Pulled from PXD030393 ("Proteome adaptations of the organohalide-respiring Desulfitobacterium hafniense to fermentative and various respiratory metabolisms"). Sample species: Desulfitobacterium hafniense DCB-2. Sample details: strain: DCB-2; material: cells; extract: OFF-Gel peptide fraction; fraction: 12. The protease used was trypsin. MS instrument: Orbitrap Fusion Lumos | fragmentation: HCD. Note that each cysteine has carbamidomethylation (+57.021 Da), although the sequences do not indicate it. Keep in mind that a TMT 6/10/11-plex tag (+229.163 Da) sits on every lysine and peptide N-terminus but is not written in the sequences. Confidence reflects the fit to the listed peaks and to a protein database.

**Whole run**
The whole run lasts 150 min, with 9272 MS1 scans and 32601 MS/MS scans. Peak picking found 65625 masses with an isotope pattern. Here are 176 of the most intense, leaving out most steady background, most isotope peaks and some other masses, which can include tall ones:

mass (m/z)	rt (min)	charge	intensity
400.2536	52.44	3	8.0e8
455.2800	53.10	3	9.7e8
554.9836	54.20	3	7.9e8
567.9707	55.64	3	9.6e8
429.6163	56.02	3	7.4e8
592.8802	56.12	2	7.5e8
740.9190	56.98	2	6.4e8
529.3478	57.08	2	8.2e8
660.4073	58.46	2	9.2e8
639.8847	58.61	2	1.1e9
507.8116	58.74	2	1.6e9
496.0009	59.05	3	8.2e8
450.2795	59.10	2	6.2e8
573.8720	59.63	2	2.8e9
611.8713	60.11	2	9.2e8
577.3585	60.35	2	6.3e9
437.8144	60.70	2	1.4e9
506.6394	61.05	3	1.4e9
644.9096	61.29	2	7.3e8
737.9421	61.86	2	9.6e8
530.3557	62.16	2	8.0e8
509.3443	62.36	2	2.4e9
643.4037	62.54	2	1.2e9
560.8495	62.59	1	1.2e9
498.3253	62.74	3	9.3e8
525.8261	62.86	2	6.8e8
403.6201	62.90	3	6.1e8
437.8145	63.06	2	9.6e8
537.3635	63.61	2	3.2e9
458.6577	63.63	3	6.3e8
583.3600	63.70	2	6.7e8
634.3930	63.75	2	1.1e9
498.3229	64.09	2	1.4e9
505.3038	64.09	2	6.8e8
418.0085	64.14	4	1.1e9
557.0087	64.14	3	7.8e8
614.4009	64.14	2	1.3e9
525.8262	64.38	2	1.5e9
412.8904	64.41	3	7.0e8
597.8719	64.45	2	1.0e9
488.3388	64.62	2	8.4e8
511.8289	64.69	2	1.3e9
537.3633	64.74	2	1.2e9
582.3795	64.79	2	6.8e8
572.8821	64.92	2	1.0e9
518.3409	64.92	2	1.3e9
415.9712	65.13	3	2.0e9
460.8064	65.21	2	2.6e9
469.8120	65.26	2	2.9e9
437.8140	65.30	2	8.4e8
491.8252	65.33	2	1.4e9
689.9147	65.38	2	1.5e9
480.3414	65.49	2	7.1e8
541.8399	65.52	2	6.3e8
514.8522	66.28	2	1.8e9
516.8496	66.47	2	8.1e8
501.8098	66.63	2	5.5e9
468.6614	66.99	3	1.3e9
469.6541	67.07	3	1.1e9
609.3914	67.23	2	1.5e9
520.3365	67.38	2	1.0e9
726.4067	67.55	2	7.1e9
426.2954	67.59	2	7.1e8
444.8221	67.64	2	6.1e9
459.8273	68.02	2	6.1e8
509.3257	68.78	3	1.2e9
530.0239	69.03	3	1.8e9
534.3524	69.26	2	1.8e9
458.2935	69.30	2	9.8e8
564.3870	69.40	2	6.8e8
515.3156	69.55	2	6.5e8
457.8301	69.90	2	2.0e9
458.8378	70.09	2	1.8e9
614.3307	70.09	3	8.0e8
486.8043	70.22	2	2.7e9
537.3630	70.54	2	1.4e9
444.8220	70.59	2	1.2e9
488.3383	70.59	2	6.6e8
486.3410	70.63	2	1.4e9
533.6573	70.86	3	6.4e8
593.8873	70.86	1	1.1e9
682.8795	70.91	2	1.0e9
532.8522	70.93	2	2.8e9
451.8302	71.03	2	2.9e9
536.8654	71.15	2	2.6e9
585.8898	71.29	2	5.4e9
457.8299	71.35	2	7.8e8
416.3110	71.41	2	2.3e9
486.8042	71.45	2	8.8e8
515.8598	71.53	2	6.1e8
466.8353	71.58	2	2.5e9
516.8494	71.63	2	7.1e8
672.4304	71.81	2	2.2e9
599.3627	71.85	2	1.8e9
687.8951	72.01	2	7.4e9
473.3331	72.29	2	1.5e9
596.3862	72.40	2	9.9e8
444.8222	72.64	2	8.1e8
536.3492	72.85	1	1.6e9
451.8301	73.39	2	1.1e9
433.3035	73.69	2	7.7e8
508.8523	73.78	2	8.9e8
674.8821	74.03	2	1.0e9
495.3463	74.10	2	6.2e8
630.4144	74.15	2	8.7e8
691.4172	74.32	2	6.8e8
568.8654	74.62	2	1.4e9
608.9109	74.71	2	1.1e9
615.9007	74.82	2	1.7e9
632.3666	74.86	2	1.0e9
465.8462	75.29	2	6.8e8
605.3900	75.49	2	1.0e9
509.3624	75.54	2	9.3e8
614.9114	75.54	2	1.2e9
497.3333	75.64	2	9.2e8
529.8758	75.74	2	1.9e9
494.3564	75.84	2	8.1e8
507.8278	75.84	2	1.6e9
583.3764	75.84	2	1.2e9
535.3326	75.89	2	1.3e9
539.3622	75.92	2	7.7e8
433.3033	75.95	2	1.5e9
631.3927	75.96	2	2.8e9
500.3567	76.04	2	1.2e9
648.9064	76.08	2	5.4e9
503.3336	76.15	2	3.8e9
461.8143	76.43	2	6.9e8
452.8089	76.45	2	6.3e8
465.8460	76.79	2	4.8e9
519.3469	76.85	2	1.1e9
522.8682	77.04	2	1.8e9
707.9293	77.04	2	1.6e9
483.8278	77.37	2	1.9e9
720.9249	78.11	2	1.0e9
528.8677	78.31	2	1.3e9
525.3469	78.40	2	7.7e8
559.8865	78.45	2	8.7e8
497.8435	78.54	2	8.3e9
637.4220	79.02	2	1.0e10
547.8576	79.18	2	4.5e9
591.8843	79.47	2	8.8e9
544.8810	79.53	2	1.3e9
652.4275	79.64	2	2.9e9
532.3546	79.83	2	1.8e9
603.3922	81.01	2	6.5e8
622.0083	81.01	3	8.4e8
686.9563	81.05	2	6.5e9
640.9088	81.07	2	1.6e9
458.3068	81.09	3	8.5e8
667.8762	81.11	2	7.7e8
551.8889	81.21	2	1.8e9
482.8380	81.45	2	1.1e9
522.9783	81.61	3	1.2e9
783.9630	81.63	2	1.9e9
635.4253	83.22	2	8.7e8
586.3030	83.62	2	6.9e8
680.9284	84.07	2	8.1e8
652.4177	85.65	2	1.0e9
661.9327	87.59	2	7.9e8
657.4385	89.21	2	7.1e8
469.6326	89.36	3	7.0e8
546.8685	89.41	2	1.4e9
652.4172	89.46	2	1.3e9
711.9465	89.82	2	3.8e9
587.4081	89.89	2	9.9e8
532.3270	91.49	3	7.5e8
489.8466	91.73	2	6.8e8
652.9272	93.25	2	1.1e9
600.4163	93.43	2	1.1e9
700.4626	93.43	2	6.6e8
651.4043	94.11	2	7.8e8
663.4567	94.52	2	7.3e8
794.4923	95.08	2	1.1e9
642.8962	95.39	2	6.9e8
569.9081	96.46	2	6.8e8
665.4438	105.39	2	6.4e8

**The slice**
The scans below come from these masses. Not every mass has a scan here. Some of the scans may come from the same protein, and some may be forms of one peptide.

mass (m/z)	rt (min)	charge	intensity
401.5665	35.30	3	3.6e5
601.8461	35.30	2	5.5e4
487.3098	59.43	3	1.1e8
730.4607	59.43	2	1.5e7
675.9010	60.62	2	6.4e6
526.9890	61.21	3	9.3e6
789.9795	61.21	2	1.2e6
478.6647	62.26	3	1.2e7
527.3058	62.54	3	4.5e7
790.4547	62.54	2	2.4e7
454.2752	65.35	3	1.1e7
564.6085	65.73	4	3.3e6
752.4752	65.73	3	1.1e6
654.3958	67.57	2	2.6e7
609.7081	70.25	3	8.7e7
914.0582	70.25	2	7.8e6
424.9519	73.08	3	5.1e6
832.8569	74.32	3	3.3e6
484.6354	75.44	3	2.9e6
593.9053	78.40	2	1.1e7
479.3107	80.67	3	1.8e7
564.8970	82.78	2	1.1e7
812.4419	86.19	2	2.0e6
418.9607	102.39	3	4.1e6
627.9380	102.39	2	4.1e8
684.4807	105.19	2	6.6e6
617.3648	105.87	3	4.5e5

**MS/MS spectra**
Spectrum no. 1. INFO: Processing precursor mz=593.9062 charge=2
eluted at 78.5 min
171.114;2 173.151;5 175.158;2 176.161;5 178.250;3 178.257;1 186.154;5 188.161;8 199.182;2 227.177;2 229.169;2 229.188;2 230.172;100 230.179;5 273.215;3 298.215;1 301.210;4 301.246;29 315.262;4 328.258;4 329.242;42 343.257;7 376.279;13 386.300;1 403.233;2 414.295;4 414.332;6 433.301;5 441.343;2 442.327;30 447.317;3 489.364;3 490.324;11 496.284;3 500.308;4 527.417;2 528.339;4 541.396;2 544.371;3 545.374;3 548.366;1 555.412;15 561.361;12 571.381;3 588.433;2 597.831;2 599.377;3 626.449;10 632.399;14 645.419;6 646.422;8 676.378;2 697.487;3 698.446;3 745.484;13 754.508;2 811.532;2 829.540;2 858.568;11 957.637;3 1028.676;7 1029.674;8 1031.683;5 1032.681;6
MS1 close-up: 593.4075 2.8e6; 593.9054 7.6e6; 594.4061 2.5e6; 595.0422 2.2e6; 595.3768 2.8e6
Proposed sequence: VILAAGGK
Confidence: 99%
Annotated peaks:
376.279 → y1
433.301 → y2
490.324 → y3
561.361 → y4
632.399 → y5
745.484 → y6
858.568 → y7
329.242 → b1
442.327 → b2
555.412 → b3
626.449 → b4
697.487 → b5
754.508 → b6
811.532 → b7
301.246 → a1
414.332 → a2
527.417 → a3
199.182 → int(IL-CO)
227.177 → int(IL)
298.215 → int(ILA)
230.172 → whole tag

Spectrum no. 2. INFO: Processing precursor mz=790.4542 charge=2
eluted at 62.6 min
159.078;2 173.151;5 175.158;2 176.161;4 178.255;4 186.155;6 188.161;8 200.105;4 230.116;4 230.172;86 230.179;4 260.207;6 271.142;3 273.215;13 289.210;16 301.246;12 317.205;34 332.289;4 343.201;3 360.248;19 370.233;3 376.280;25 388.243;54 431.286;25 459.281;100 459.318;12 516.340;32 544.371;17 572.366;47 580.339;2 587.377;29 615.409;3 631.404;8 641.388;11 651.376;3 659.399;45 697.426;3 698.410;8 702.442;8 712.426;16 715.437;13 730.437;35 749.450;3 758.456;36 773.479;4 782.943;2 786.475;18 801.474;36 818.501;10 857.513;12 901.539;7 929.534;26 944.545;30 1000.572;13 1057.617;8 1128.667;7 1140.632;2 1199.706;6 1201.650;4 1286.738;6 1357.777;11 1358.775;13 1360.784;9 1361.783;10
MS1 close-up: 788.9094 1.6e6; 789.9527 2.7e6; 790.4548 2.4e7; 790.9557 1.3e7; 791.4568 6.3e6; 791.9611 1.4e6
Proposed sequence: SAAISAAQAGM(ox)K
Confidence: 99%
Annotated peaks:
376.280 → y1
580.339 → y3
651.376 → y4
317.205 → b1
388.243 → b2
459.281 → b3
572.366 → b4
659.399 → b5
730.437 → b6
801.474 → b7
929.534 → b8
1000.572 → b9
459.318 → y2-CH4SO
516.340 → y3-CH4SO
587.377 → y4-CH4SO
715.437 → y5-CH4SO
786.475 → y6-CH4SO
857.513 → y7-CH4SO
944.545 → y8-CH4SO
1128.667 → y10-CH4SO
1199.706 → y11-CH4SO
370.233 → b2-H2O
641.388 → b5-H2O
712.426 → b6-H2O
1140.632 → b11-CH4SO
289.210 → a1
360.248 → a2
431.286 → a3
544.371 → a4
631.404 → a5
702.442 → a6
773.479 → a7
901.539 → a8
758.456 → p-CH4SO²⁺
159.078 → int(SA)
200.105 → int(AQ)
230.116 → int(SAA)
271.142 → int(AAQ)
343.201 → int(AAIS)
230.172 → whole tag

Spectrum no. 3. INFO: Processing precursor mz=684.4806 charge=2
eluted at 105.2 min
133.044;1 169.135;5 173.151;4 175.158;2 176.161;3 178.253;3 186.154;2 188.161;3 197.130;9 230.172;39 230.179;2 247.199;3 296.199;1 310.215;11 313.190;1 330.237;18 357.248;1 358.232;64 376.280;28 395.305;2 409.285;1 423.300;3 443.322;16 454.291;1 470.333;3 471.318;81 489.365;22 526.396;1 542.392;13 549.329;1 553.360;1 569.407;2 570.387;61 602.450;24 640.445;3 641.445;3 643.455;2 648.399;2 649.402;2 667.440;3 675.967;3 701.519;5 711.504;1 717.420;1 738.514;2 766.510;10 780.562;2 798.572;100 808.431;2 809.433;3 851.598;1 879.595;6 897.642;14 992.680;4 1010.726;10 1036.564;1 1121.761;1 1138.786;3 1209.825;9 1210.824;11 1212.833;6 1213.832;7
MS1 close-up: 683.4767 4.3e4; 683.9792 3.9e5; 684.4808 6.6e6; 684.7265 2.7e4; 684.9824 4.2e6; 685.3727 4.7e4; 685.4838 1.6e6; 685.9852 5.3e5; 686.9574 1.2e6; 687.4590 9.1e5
Proposed sequence: QLVPVLLK
Confidence: 99%
Annotated peaks:
376.280 → y1
489.365 → y2
602.450 → y3
701.519 → y4
798.572 → y5
897.642 → y6
1010.726 → y7
358.232 → b1
471.318 → b2
570.387 → b3
667.440 → b4
766.510 → b5
879.595 → b6
992.680 → b7
454.291 → b2-NH3
553.360 → b3-NH3
330.237 → a1
443.322 → a2
542.392 → a3
738.514 → a5
851.598 → a6
675.967 → p-NH3²⁺
169.135 → int(VP-CO)
197.130 → int(VP)
296.199 → int(VPV)
310.215 → int(LVP)
409.285 → int(LVPV)
423.300 → int(PVLL)
230.172 → whole tag

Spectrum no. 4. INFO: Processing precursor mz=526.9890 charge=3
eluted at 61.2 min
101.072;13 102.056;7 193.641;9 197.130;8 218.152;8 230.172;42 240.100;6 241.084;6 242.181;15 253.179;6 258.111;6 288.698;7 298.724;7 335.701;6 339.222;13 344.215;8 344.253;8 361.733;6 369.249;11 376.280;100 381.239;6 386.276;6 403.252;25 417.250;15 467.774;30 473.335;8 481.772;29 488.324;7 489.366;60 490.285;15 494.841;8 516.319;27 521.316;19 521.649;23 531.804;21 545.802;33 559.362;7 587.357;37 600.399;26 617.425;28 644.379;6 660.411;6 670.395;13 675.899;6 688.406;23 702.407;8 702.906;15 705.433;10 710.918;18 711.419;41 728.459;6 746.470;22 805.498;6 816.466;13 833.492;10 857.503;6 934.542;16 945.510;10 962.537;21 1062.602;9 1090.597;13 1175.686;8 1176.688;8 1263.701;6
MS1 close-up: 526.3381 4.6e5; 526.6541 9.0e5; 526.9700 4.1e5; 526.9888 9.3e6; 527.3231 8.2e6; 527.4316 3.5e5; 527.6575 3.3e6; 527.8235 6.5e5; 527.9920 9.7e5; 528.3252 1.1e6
Proposed sequence: RFATQEQIK
Confidence: 99%
Annotated peaks:
376.280 → y1
489.366 → y2
617.425 → y3
746.470 → y4
386.276 → b1
193.641 → b1²⁺
705.433 → b4
833.492 → b5
417.250 → b5²⁺
962.537 → b6
481.772 → b6²⁺
1090.597 → b7
545.802 → b7²⁺
600.399 → y3-NH3
728.459 → y4-H2O
857.503 → y5-NH3
1175.686 → y8-H2O
516.319 → b2-NH3
587.357 → b3-NH3
688.406 → b4-NH3
344.215 → b4-H2O²⁺
816.466 → b5-NH3
945.510 → b6-NH3
805.498 → a5
934.542 → a6
1062.602 → a7
521.316 → p-NH3³⁺
240.100 → int(QE-H2O)
258.111 → int(QE)
101.072 → Imm-Q
102.056 → Imm-E
230.172 → whole tag
521.649 → p-NH3³⁺ isotope
1176.688 → y8-H2O isotope

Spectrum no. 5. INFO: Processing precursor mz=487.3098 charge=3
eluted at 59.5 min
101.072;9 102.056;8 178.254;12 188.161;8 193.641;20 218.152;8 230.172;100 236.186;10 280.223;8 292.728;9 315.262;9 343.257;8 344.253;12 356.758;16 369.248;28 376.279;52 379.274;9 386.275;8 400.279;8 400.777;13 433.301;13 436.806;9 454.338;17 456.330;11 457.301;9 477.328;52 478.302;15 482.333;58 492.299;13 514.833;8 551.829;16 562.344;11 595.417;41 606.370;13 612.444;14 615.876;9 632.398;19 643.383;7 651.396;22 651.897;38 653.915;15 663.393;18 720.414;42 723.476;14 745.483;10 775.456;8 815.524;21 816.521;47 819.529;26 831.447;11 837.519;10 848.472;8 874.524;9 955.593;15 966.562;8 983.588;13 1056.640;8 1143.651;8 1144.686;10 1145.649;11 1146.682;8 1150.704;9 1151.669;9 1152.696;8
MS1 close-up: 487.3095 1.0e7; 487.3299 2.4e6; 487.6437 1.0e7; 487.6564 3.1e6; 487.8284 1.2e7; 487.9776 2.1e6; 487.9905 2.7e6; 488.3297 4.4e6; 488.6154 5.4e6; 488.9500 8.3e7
Proposed sequence: RLLQGGETK
Confidence: 99%
Annotated peaks:
376.279 → y1
477.328 → y2
606.370 → y3
663.393 → y4
720.414 → y5
848.472 → y6
386.275 → b1
193.641 → b1²⁺
612.444 → b3
983.588 → b7
492.299 → b7²⁺
831.447 → y6-NH3
1056.640 → y8-H2O
482.333 → b2-NH3
595.417 → b3-NH3
723.476 → b4-NH3
837.519 → b6-NH3
966.562 → b7-NH3
955.593 → a7
101.072 → Imm-Q
102.056 → Imm-E
230.172 → whole tag

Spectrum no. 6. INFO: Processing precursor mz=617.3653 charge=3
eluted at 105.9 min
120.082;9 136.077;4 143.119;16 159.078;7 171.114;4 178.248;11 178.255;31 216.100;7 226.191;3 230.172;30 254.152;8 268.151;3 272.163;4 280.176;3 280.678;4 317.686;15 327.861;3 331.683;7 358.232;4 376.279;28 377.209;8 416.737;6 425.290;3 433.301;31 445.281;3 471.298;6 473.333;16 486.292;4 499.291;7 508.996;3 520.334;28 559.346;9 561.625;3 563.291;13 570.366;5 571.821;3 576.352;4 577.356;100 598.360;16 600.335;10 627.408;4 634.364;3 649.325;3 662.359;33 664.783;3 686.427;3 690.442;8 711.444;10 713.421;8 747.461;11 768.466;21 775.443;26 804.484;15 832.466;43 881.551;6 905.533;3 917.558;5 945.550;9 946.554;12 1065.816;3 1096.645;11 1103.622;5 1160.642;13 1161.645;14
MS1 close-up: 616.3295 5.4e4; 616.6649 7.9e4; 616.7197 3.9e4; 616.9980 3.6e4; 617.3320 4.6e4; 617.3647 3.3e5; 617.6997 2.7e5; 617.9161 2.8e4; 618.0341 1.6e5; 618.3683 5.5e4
Proposed sequence: M(ox)WVIGLTGGIGSGK
Confidence: 99%
Annotated peaks:
376.279 → y1
433.301 → y2
520.334 → y3
577.356 → y4
690.442 → y5
747.461 → y6
804.484 → y7
905.533 → y8
377.209 → b1
563.291 → b2
662.359 → b3
775.443 → b4
832.466 → b5
945.550 → b6
1103.622 → b8
1160.642 → b9
559.346 → y4-H2O
280.176 → y4-H2O²⁺
499.291 → b2-CH4SO
598.360 → b3-CH4SO
711.444 → b4-CH4SO
768.466 → b5-CH4SO
881.551 → b6-CH4SO
1096.645 → b9-CH4SO
634.364 → a3
917.558 → a6
143.119 → int(IG-CO)
159.078 → int(TG)
171.114 → int(IG)
216.100 → int(TGG)
254.152 → int(GLT-H2O)
272.163 → int(GLT)
230.172 → whole tag
1161.645 → b9 isotope

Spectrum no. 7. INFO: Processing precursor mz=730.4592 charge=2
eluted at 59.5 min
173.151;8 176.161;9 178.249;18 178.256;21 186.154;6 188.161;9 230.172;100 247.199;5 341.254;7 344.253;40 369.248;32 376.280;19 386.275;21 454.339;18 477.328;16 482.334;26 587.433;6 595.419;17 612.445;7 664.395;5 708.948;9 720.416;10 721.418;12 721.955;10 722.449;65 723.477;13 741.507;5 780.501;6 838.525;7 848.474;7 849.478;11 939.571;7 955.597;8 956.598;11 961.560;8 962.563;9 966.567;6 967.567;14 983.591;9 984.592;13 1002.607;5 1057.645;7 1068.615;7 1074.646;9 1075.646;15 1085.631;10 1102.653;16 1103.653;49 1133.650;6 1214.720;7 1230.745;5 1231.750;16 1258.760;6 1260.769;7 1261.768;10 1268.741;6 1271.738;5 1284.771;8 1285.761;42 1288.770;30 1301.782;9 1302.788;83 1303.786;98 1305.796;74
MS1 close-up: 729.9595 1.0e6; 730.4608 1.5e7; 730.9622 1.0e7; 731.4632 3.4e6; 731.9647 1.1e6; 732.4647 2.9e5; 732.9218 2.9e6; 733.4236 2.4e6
The same neutral mass as scan 5, at another charge and at about the same time. Shared peaks include scan 5's b1, b3, b7, y1, y2, y5 and y6.
Proposed sequence: RLLQGGETK
Confidence: 90%
Annotated peaks:
376.280 → y1
477.328 → y2
720.416 → y5
848.474 → y6
961.560 → y7
1074.646 → y8
386.275 → b1
612.445 → b3
983.591 → b7
482.334 → b2-NH3
595.419 → b3-NH3
723.477 → b4-NH3
780.501 → b5-NH3
966.567 → b7-NH3
955.597 → a7
230.172 → whole tag
962.563 → y7 isotope

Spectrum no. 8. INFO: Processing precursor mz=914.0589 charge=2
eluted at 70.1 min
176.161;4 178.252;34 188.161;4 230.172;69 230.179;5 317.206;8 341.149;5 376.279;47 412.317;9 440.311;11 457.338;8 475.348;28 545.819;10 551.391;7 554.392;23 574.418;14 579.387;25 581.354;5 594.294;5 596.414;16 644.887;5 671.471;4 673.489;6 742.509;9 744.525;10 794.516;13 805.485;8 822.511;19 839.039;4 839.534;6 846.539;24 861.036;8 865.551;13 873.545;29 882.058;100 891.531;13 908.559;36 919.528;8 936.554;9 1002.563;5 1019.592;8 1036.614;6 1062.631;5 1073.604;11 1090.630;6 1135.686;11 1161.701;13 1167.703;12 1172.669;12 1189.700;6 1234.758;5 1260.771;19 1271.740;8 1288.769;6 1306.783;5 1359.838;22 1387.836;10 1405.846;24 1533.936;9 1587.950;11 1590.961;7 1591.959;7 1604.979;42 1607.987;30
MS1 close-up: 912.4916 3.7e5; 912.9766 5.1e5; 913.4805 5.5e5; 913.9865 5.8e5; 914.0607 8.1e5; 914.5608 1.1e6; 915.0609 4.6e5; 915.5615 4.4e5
Proposed sequence: PLRPENM(ox)AVVVK
Confidence: 99%
Annotated peaks:
376.279 → y1
475.348 → y2
574.418 → y3
673.489 → y4
744.525 → y5
440.311 → b2
596.414 → b3
822.511 → b5
936.554 → b6
457.338 → y2-H2O
1167.703 → y9-CH4SO
579.387 → b3-NH3
805.485 → b5-NH3
919.528 → b6-NH3
1019.592 → b7-CH4SO
1090.630 → b8-CH4SO
1189.700 → b9-CH4SO
1288.769 → b10-CH4SO
1387.836 → b11-CH4SO
412.317 → a2
794.516 → a5
908.559 → a6
882.058 → p-CH4SO²⁺
341.149 → int(PEN)
230.172 → whole tag

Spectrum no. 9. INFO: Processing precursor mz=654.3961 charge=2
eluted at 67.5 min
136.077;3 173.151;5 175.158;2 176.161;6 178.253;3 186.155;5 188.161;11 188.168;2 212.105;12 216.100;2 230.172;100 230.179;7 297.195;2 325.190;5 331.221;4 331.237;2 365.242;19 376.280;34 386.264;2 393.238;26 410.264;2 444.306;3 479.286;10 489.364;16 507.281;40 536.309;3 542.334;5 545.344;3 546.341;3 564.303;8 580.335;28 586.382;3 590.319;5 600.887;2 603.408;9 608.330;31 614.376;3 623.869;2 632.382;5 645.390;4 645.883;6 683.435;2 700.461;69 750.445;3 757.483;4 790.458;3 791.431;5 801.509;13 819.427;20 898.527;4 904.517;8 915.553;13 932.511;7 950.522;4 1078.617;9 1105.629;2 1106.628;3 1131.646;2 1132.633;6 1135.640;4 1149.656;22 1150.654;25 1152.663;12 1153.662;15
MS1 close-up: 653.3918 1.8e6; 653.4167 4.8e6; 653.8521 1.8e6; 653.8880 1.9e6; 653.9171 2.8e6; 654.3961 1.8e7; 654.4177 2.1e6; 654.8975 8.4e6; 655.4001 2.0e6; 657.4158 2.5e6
Proposed sequence: YNTPNIK
Confidence: 99%
Annotated peaks:
376.280 → y1
489.364 → y2
603.408 → y3
700.461 → y4
801.509 → y5
915.553 → y6
393.238 → b1
507.281 → b2
608.330 → b3
819.427 → b5
932.511 → b6
586.382 → y3-NH3
683.435 → y4-NH3
898.527 → y6-NH3
590.319 → b3-H2O
365.242 → a1
479.286 → a2
580.335 → a3
791.431 → a5
904.517 → a6
645.390 → p-H2O²⁺
645.883 → p-NH3²⁺
212.105 → int(PN)
216.100 → int(NT)
325.190 → int(PNI)
136.077 → Imm-Y
230.172 → whole tag

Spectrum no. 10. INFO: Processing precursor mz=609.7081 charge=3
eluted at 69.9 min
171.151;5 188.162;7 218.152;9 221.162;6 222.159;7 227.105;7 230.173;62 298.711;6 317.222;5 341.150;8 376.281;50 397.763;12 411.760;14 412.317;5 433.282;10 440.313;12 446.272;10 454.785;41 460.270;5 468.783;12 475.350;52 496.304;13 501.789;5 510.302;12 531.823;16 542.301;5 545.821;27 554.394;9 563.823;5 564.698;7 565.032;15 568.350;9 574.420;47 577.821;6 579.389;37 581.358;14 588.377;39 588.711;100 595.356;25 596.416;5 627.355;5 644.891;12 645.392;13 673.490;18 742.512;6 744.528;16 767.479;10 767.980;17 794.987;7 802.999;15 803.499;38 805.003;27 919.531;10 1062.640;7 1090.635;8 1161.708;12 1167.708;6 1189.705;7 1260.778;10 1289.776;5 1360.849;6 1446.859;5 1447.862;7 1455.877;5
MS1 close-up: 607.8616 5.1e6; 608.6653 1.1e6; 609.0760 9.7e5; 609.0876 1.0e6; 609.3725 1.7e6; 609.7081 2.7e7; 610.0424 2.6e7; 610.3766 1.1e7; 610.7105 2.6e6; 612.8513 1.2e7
The same neutral mass as scan 8, at another charge and at about the same time. The peaks in common include that scan's b2, b3, y1, y2, y3, y4 and y5.
Proposed sequence: PLRPENM(ox)AVVVK
Confidence: 99%
Annotated peaks:
376.281 → y1
475.350 → y2
574.420 → y3
673.490 → y4
744.528 → y5
440.313 → b2
596.416 → b3
298.711 → b3²⁺
411.760 → b5²⁺
468.783 → b6²⁺
542.301 → b7²⁺
577.821 → b8²⁺
627.355 → b9²⁺
1167.708 → y9-CH4SO
579.389 → b3-NH3
919.531 → b6-NH3
460.270 → b6-NH3²⁺
1090.635 → b8-CH4SO
1189.705 → b9-CH4SO
412.317 → a2
588.377 → p-CH4SO³⁺
341.150 → int(PEN)
230.173 → whole tag

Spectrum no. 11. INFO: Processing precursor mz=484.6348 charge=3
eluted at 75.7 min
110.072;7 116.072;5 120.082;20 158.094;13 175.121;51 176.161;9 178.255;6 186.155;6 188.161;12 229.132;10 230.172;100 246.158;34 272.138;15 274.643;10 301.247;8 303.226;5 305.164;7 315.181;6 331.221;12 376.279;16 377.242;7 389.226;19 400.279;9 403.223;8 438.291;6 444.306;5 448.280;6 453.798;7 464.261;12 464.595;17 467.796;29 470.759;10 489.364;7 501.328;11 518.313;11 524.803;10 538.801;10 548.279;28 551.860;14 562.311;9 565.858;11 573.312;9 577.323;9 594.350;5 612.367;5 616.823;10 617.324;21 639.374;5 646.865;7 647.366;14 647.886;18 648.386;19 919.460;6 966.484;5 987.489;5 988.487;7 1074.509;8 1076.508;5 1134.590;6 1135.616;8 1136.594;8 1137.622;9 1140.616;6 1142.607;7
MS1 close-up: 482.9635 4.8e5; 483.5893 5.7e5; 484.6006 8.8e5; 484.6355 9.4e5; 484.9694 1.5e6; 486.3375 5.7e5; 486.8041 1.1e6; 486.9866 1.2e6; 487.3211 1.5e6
Proposed sequence: FAEKPVFR
Confidence: 90%
Annotated peaks:
175.121 → y1
518.313 → y4
438.291 → y5²⁺
377.242 → b1
448.280 → b2
577.323 → b3
467.796 → b4²⁺
565.858 → b6²⁺
158.094 → y1-NH3
305.164 → y2-NH3
120.082 → Imm-F
230.172 → whole tag

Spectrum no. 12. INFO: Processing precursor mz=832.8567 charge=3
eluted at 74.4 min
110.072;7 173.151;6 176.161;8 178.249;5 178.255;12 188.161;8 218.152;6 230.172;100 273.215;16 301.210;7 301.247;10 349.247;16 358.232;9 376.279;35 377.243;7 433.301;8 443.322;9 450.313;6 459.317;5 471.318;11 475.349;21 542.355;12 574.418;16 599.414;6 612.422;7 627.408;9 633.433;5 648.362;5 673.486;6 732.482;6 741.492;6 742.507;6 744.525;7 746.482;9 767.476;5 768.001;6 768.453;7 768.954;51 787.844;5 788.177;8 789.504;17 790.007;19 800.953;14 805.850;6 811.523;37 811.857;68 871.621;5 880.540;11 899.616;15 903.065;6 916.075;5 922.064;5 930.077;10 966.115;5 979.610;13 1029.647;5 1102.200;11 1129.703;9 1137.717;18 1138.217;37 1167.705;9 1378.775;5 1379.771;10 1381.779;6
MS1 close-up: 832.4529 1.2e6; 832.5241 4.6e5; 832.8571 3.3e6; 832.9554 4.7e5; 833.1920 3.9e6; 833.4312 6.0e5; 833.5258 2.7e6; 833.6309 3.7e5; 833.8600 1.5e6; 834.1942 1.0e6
Against scan 8, this peptide measures about 669.45 Da heavier. Shared peaks include that scan's y1, y2, y3, y4 and y5.
Proposed sequence: AGLAKPLRPENM(ox)AVVVK
Confidence: 99%
Annotated peaks:
376.279 → y1
475.349 → y2
574.418 → y3
673.486 → y4
744.525 → y5
301.210 → b1
358.232 → b2
471.318 → b3
542.355 → b4
899.616 → b5
450.313 → b5²⁺
633.433 → b8²⁺
746.482 → b10²⁺
1167.705 → y9-CH4SO
273.215 → a1
443.322 → a3
871.621 → a5
811.523 → p-CH4SO³⁺
599.414 → int(GLAK)
230.172 → whole tag
811.857 → p-CH4SO³⁺ isotope

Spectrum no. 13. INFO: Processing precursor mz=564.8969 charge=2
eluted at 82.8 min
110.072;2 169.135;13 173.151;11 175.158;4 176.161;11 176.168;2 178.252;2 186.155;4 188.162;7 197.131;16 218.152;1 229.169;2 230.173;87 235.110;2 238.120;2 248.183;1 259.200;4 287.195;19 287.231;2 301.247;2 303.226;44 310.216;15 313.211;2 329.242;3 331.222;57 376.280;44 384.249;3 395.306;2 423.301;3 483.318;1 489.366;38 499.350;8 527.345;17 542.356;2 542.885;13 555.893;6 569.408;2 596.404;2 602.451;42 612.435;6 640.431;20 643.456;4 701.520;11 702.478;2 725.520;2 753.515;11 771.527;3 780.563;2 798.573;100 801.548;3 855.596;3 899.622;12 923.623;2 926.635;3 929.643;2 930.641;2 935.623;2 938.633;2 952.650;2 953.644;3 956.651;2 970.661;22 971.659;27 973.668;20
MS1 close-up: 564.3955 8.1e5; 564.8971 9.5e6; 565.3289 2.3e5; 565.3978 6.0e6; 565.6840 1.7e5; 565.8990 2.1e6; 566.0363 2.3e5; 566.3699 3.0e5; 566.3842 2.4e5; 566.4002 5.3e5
Proposed sequence: unassigned

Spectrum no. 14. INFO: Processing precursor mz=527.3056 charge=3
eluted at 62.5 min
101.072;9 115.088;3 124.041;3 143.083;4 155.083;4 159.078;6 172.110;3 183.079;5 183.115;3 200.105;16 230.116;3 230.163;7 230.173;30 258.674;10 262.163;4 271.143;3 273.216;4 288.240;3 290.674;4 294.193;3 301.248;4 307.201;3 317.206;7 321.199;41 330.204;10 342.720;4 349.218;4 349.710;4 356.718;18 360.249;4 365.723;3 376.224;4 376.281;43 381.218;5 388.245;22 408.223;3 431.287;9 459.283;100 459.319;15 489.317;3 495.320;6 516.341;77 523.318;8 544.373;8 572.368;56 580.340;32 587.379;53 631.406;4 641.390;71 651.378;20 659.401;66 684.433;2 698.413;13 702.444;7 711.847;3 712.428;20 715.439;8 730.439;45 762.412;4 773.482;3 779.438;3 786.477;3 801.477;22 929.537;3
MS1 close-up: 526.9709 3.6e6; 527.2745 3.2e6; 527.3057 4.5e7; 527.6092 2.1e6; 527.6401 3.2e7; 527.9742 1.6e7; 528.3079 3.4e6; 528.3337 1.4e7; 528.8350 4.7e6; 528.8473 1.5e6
The same neutral mass as scan 2, at another charge and at about the same time. The peaks in common include scan 2's b4, b5, b6, b7, b8, y1, y3 and y4.
Proposed sequence: SAAISAAQAGM(ox)K
Confidence: 99%
Annotated peaks:
376.281 → y1
523.318 → y2
262.163 → y2²⁺
580.340 → y3
290.674 → y3²⁺
651.378 → y4
779.438 → y5
317.206 → b1
388.245 → b2
459.283 → b3
572.368 → b4
659.401 → b5
730.439 → b6
801.477 → b7
929.537 → b8
459.319 → y2-CH4SO
230.163 → y2-CH4SO²⁺
516.341 → y3-CH4SO
258.674 → y3-CH4SO²⁺
587.379 → y4-CH4SO
715.439 → y5-CH4SO
762.412 → y5-NH3
786.477 → y6-CH4SO
641.390 → b5-H2O
712.428 → b6-H2O
360.249 → a2
431.287 → a3
544.373 → a4
631.406 → a5
702.444 → a6
773.482 → a7
115.088 → int(AA-CO)
143.083 → int(AA)
159.078 → int(SA)
172.110 → int(AQ-CO)
200.105 → int(AQ)
230.116 → int(SAA)
271.143 → int(AAQ)
101.072 → Imm-Q
230.173 → whole tag

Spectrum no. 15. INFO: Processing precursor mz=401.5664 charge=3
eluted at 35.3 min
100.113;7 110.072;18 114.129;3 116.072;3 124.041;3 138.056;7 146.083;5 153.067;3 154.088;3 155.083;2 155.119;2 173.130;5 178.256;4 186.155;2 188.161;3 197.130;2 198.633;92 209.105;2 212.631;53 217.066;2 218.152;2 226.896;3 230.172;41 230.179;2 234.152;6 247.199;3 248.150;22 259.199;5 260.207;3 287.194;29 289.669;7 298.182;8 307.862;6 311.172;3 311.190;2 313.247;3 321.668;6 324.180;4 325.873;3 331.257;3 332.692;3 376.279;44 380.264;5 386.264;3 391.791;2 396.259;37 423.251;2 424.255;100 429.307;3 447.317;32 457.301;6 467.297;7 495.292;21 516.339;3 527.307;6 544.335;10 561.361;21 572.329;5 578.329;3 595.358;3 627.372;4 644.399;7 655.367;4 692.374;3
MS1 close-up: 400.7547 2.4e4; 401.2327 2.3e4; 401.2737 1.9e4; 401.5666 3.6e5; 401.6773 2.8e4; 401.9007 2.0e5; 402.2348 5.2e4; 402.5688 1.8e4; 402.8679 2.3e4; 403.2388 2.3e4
Proposed sequence: GHAM(ox)NAK
Confidence: 99%
Annotated peaks:
376.279 → y1
447.317 → y2
561.361 → y3
287.194 → b1
424.255 → b2
212.631 → b2²⁺
495.292 → b3
248.150 → b3²⁺
321.668 → b4²⁺
429.307 → y2-H2O
544.335 → y3-NH3
644.399 → y4-CH4SO
578.329 → b4-CH4SO
692.374 → b5-CH4SO
259.199 → a1
396.259 → a2
467.297 → a3
209.105 → int(HA)
110.072 → Imm-H
230.172 → whole tag

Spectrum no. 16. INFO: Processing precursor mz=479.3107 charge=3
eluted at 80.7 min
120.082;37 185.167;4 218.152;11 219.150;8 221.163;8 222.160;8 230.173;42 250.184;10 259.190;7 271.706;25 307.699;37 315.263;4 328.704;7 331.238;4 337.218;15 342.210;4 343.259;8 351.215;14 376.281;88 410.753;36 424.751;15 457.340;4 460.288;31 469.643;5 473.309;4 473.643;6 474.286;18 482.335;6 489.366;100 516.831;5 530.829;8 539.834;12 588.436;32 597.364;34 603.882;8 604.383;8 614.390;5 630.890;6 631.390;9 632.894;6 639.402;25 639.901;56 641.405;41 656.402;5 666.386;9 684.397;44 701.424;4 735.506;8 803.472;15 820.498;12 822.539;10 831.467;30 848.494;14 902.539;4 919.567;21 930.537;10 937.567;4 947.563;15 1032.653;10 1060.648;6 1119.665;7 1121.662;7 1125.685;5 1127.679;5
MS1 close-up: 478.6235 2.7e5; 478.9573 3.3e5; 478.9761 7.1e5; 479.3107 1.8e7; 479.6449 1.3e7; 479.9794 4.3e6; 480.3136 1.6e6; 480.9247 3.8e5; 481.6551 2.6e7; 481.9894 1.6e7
Proposed sequence: LRDSFVIK
Confidence: 99%
Annotated peaks:
376.281 → y1
489.366 → y2
588.436 → y3
735.506 → y4
822.539 → y5
937.567 → y6
343.259 → b1
250.184 → b2²⁺
614.390 → b3
307.699 → b3²⁺
701.424 → b4
351.215 → b4²⁺
848.494 → b5
424.751 → b5²⁺
947.563 → b6
474.286 → b6²⁺
1060.648 → b7
530.829 → b7²⁺
482.335 → b2-NH3
597.364 → b3-NH3
684.397 → b4-NH3
342.210 → b4-H2O²⁺
831.467 → b5-NH3
930.537 → b6-NH3
315.263 → a1
820.498 → a5
919.567 → a6
1032.653 → a7
473.309 → p-H2O³⁺
120.082 → Imm-F
230.173 → whole tag
473.643 → p-H2O³⁺ isotope

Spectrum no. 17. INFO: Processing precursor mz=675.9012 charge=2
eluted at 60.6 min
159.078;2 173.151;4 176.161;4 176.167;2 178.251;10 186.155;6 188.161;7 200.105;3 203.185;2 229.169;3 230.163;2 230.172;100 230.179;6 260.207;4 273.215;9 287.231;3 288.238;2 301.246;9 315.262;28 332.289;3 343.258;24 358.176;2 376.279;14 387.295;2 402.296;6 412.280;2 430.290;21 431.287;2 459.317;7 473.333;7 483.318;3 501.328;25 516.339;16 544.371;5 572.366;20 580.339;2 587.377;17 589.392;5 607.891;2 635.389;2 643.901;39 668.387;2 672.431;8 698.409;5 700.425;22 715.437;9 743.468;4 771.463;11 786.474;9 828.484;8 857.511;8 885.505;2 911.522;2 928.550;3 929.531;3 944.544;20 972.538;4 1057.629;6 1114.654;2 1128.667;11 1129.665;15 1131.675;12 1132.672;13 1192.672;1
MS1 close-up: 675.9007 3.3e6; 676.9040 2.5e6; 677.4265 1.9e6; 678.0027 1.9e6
Relative to scan 2, this peptide measures about 229.11 Da lighter. Shared peaks include that scan's y1 and y3. Moved by the same mass: that scan's b4 to 343.258 (b1 here), b5 to 430.290 (b2 here), b6 to 501.328 (b3 here), b7 to 572.366 (b4 here), b8 to 700.425 (b5 here).
Proposed sequence: ISAAQAGM(ox)K
Confidence: 99%
Annotated peaks:
376.279 → y1
580.339 → y3
343.258 → b1
430.290 → b2
501.328 → b3
572.366 → b4
700.425 → b5
771.463 → b6
828.484 → b7
459.317 → y2-CH4SO
516.339 → y3-CH4SO
587.377 → y4-CH4SO
715.437 → y5-CH4SO
786.474 → y6-CH4SO
857.511 → y7-CH4SO
944.544 → y8-CH4SO
412.280 → b2-H2O
483.318 → b3-H2O
911.522 → b8-CH4SO
315.262 → a1
402.296 → a2
473.333 → a3
544.371 → a4
672.431 → a5
743.468 → a6
643.901 → p-CH4SO²⁺
358.176 → int(SAAQ)
230.172 → whole tag

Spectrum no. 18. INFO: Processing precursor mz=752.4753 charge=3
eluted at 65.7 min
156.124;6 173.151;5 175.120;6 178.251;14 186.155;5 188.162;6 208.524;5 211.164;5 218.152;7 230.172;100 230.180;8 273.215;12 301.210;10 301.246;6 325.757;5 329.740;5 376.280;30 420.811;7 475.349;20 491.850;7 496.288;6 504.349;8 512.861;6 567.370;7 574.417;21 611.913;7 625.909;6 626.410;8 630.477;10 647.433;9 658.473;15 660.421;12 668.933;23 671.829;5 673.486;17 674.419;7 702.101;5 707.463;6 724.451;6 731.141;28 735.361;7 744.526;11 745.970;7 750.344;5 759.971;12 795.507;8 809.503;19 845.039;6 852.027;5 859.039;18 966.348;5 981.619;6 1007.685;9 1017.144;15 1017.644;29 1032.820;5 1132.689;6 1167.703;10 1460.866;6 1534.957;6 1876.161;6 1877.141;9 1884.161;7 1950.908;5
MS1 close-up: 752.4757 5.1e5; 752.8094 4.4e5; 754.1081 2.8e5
Against scan 12, this peptide measures about 241.14 Da lighter. The peaks in common include scan 12's b1, y1, y2, y3, y4 and y5. Moved by the same mass, divided by the ion's charge: scan 12's b5 to 658.473 (b2 here), b5²⁺ to 329.740 (b2²⁺ here), b8²⁺ to 512.861 (b5²⁺ here), b10²⁺ to 625.909 (b7²⁺ here).
Proposed sequence: AKPLRPENM(ox)AVVVK
Confidence: 98%
Annotated peaks:
376.280 → y1
475.349 → y2
574.417 → y3
673.486 → y4
744.526 → y5
301.210 → b1
658.473 → b2
329.740 → b2²⁺
512.861 → b5²⁺
625.909 → b7²⁺
1167.703 → y9-CH4SO
1007.685 → b5-NH3
504.349 → b5-NH3²⁺
674.419 → b8-NH3²⁺
273.215 → a1
630.477 → a2
731.141 → p-CH4SO³⁺
230.172 → whole tag
626.410 → b7²⁺ isotope

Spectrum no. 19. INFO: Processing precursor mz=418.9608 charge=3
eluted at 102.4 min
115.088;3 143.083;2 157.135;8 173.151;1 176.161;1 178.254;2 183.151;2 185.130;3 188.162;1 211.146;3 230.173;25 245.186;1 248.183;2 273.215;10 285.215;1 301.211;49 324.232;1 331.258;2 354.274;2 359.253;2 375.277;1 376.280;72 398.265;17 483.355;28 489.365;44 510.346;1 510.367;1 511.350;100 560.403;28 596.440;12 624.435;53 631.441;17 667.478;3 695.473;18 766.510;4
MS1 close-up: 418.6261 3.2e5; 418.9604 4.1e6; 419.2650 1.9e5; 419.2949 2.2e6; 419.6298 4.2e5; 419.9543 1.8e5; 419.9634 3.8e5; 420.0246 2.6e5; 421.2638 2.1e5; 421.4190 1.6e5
Proposed sequence: APLLAALK
Confidence: 99%
Annotated peaks:
376.280 → y1
489.365 → y2
245.186 → y2²⁺
560.403 → y3
631.441 → y4
301.211 → b1
398.265 → b2
511.350 → b3
624.435 → b4
695.473 → b5
766.510 → b6
359.253 → y1-NH3
273.215 → a1
483.355 → a3
596.440 → a4
667.478 → a5
115.088 → int(AA-CO)
143.083 → int(AA)
157.135 → int(LA-CO)
183.151 → int(PL-CO)
185.130 → int(LA)
211.146 → int(PL)
324.232 → int(PLL)
230.173 → whole tag

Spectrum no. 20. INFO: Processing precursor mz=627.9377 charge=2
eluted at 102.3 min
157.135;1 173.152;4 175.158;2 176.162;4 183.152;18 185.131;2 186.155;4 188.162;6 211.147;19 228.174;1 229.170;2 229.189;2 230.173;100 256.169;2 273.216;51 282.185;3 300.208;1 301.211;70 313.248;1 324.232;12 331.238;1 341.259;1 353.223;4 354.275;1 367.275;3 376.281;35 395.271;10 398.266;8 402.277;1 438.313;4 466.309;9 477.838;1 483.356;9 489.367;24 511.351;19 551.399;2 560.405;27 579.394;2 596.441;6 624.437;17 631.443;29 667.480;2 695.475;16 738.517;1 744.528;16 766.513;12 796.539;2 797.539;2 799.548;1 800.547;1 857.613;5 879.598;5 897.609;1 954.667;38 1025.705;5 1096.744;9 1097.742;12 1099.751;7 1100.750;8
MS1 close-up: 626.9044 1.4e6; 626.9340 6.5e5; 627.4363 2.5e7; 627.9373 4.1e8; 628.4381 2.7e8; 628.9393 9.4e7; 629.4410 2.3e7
The same neutral mass as scan 19, in a different charge state and at about the same time. Shared peaks include scan 19's b3, b4, b5, b6, y1, y2, y3 and y4.
Proposed sequence: APLLAALK
Confidence: 99%
Annotated peaks:
376.281 → y1
489.367 → y2
560.405 → y3
631.443 → y4
744.528 → y5
857.613 → y6
954.667 → y7
477.838 → y7²⁺
301.211 → b1
398.266 → b2
511.351 → b3
624.437 → b4
695.475 → b5
766.513 → b6
879.598 → b7
273.216 → a1
483.356 → a3
596.441 → a4
667.480 → a5
738.517 → a6
157.135 → int(LA-CO)
183.152 → int(PL-CO)
185.131 → int(LA)
211.147 → int(PL)
256.169 → int(LAA)
324.232 → int(PLL)
395.271 → int(PLLA)
466.309 → int(PLLAA)
579.394 → int(PLLAAL)
230.173 → whole tag

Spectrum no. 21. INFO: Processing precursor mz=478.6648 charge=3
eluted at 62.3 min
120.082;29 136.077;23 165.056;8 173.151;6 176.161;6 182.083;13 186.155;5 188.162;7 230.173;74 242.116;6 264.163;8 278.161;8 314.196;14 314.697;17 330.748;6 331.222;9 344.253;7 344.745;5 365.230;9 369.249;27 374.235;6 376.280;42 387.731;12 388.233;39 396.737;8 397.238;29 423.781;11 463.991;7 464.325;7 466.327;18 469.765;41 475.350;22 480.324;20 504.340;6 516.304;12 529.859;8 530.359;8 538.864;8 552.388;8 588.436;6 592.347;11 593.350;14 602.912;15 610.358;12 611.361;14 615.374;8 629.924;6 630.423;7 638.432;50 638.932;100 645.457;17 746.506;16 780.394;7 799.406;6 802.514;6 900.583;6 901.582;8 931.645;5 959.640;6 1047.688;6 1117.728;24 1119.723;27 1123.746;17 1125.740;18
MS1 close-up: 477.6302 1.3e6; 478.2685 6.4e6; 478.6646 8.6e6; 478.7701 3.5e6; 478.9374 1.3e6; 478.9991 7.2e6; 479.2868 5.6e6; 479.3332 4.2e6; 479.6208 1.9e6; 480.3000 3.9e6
Proposed sequence: TKTGLVK
Confidence: 99%
Annotated peaks:
376.280 → y1
475.350 → y2
588.436 → y3
645.457 → y4
746.506 → y5
552.388 → y6²⁺
331.222 → b1
344.745 → b2²⁺
423.781 → b4²⁺
959.640 → b5
480.324 → b5²⁺
529.859 → b6²⁺
931.645 → a5
230.173 → whole tag
530.359 → b6²⁺ isotope

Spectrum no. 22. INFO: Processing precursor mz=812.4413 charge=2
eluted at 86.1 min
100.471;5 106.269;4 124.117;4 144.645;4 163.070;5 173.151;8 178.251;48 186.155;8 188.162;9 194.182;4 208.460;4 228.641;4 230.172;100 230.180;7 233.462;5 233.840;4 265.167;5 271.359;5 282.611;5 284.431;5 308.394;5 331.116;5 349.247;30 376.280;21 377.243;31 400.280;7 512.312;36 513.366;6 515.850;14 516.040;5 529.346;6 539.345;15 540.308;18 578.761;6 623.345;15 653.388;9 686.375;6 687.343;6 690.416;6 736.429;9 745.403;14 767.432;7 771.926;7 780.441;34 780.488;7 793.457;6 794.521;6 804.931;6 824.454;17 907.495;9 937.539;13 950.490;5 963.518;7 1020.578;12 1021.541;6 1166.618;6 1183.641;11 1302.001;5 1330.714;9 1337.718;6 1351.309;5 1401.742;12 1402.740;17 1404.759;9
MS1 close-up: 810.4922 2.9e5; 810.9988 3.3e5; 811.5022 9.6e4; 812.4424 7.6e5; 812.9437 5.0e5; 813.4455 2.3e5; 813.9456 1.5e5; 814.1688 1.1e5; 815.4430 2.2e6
Proposed sequence: FYM(ox)LGNNYK
Confidence: 99%
Annotated peaks:
376.280 → y1
539.345 → y2
653.388 → y3
767.432 → y4
824.454 → y5
937.539 → y6
377.243 → b1
540.308 → b2
687.343 → b3
1020.578 → y7-CH4SO
1183.641 → y8-CH4SO
623.345 → b3-CH4SO
736.429 → b4-CH4SO
793.457 → b5-CH4SO
907.495 → b6-CH4SO
1021.541 → b7-CH4SO
349.247 → a1
512.312 → a2
780.441 → p-CH4SO²⁺
230.172 → whole tag

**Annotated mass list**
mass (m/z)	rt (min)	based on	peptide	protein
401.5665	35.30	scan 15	GHAM(ox)NAK	Acetaldehyde dehydrogenase (Acetylating) (B8G0F0)
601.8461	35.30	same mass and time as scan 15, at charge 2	GHAM(ox)NAK	Acetaldehyde dehydrogenase (Acetylating) (B8G0F0)
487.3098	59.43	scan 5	RLLQGGETK	Electron-transferring-flavoprotein dehydrogenase (B8FX79)
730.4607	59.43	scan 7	RLLQGGETK	Electron-transferring-flavoprotein dehydrogenase (B8FX79)
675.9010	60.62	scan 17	ISAAQAGM(ox)K	Electron-transferring-flavoprotein dehydrogenase (B8FX79)
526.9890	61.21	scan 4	RFATQEQIK	UspA domain protein (B8FX47)
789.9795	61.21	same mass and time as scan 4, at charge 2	RFATQEQIK	UspA domain protein (B8FX47)
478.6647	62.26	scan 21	TKTGLVK	Electron-transferring-flavoprotein dehydrogenase (B8FX79)
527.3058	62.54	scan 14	SAAISAAQAGM(ox)K	Electron-transferring-flavoprotein dehydrogenase (B8FX79)
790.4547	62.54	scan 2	SAAISAAQAGM(ox)K	Electron-transferring-flavoprotein dehydrogenase (B8FX79)
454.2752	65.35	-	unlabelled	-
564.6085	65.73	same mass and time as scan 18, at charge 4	AKPLRPENM(ox)AVVVK	Electron-transferring-flavoprotein dehydrogenase (B8FX79)
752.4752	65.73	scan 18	AKPLRPENM(ox)AVVVK	Electron-transferring-flavoprotein dehydrogenase (B8FX79)
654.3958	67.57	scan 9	YNTPNIK	UspA domain protein (B8FX47)
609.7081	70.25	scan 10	PLRPENM(ox)AVVVK	Electron-transferring-flavoprotein dehydrogenase (B8FX79)
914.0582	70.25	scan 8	PLRPENM(ox)AVVVK	Electron-transferring-flavoprotein dehydrogenase (B8FX79)
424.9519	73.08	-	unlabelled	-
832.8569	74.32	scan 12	AGLAKPLRPENM(ox)AVVVK	Electron-transferring-flavoprotein dehydrogenase (B8FX79)
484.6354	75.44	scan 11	FAEKPVFR	Acetaldehyde dehydrogenase (Acetylating) (B8G0F0)
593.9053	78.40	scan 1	VILAAGGK	HI0933 family protein (B8FT24)
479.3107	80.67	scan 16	LRDSFVIK	Electron-transferring-flavoprotein dehydrogenase (B8FX79)
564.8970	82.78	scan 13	unlabelled	-
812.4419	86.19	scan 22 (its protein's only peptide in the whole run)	FYM(ox)LGNNYK	cas2 (rests on one peptide)
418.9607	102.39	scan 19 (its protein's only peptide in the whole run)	APLLAALK	Ferritin (B8FST0) (rests on one peptide)
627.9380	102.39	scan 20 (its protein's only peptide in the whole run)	APLLAALK	Ferritin (B8FST0) (rests on one peptide)
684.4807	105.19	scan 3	QLVPVLLK	HI0933 family protein (B8FT24)
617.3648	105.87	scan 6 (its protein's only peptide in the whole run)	M(ox)WVIGLTGGIGSGK	coaE (rests on one peptide)

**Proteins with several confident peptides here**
- Scans 1 and 3: 2 peptides of HI0933 family protein (Dhaf_4030, B8FT24). These scans cover residues 160-167 and 305-312 of its 414 residues.
- Scans 2, 5, 7, 8, 10, 12, 14, 16, 17, 18 and 21: 8 peptides of Electron-transferring-flavoprotein dehydrogenase (Dhaf_2774, B8FX79). These scans cover residues 17-28, 170-186, 266-274, 350-357 and 414-420 of its 430 residues.
- Scans 4 and 9: 2 peptides of UspA domain protein (Dhaf_0870, B8FX47). These scans cover residues 41-56 of its 140 residues.
- Scans 11 and 15: 2 peptides of Acetaldehyde dehydrogenase (Acetylating) (Dhaf_4892, B8G0F0). These scans cover residues 295-301 and 388-395 of its 495 residues.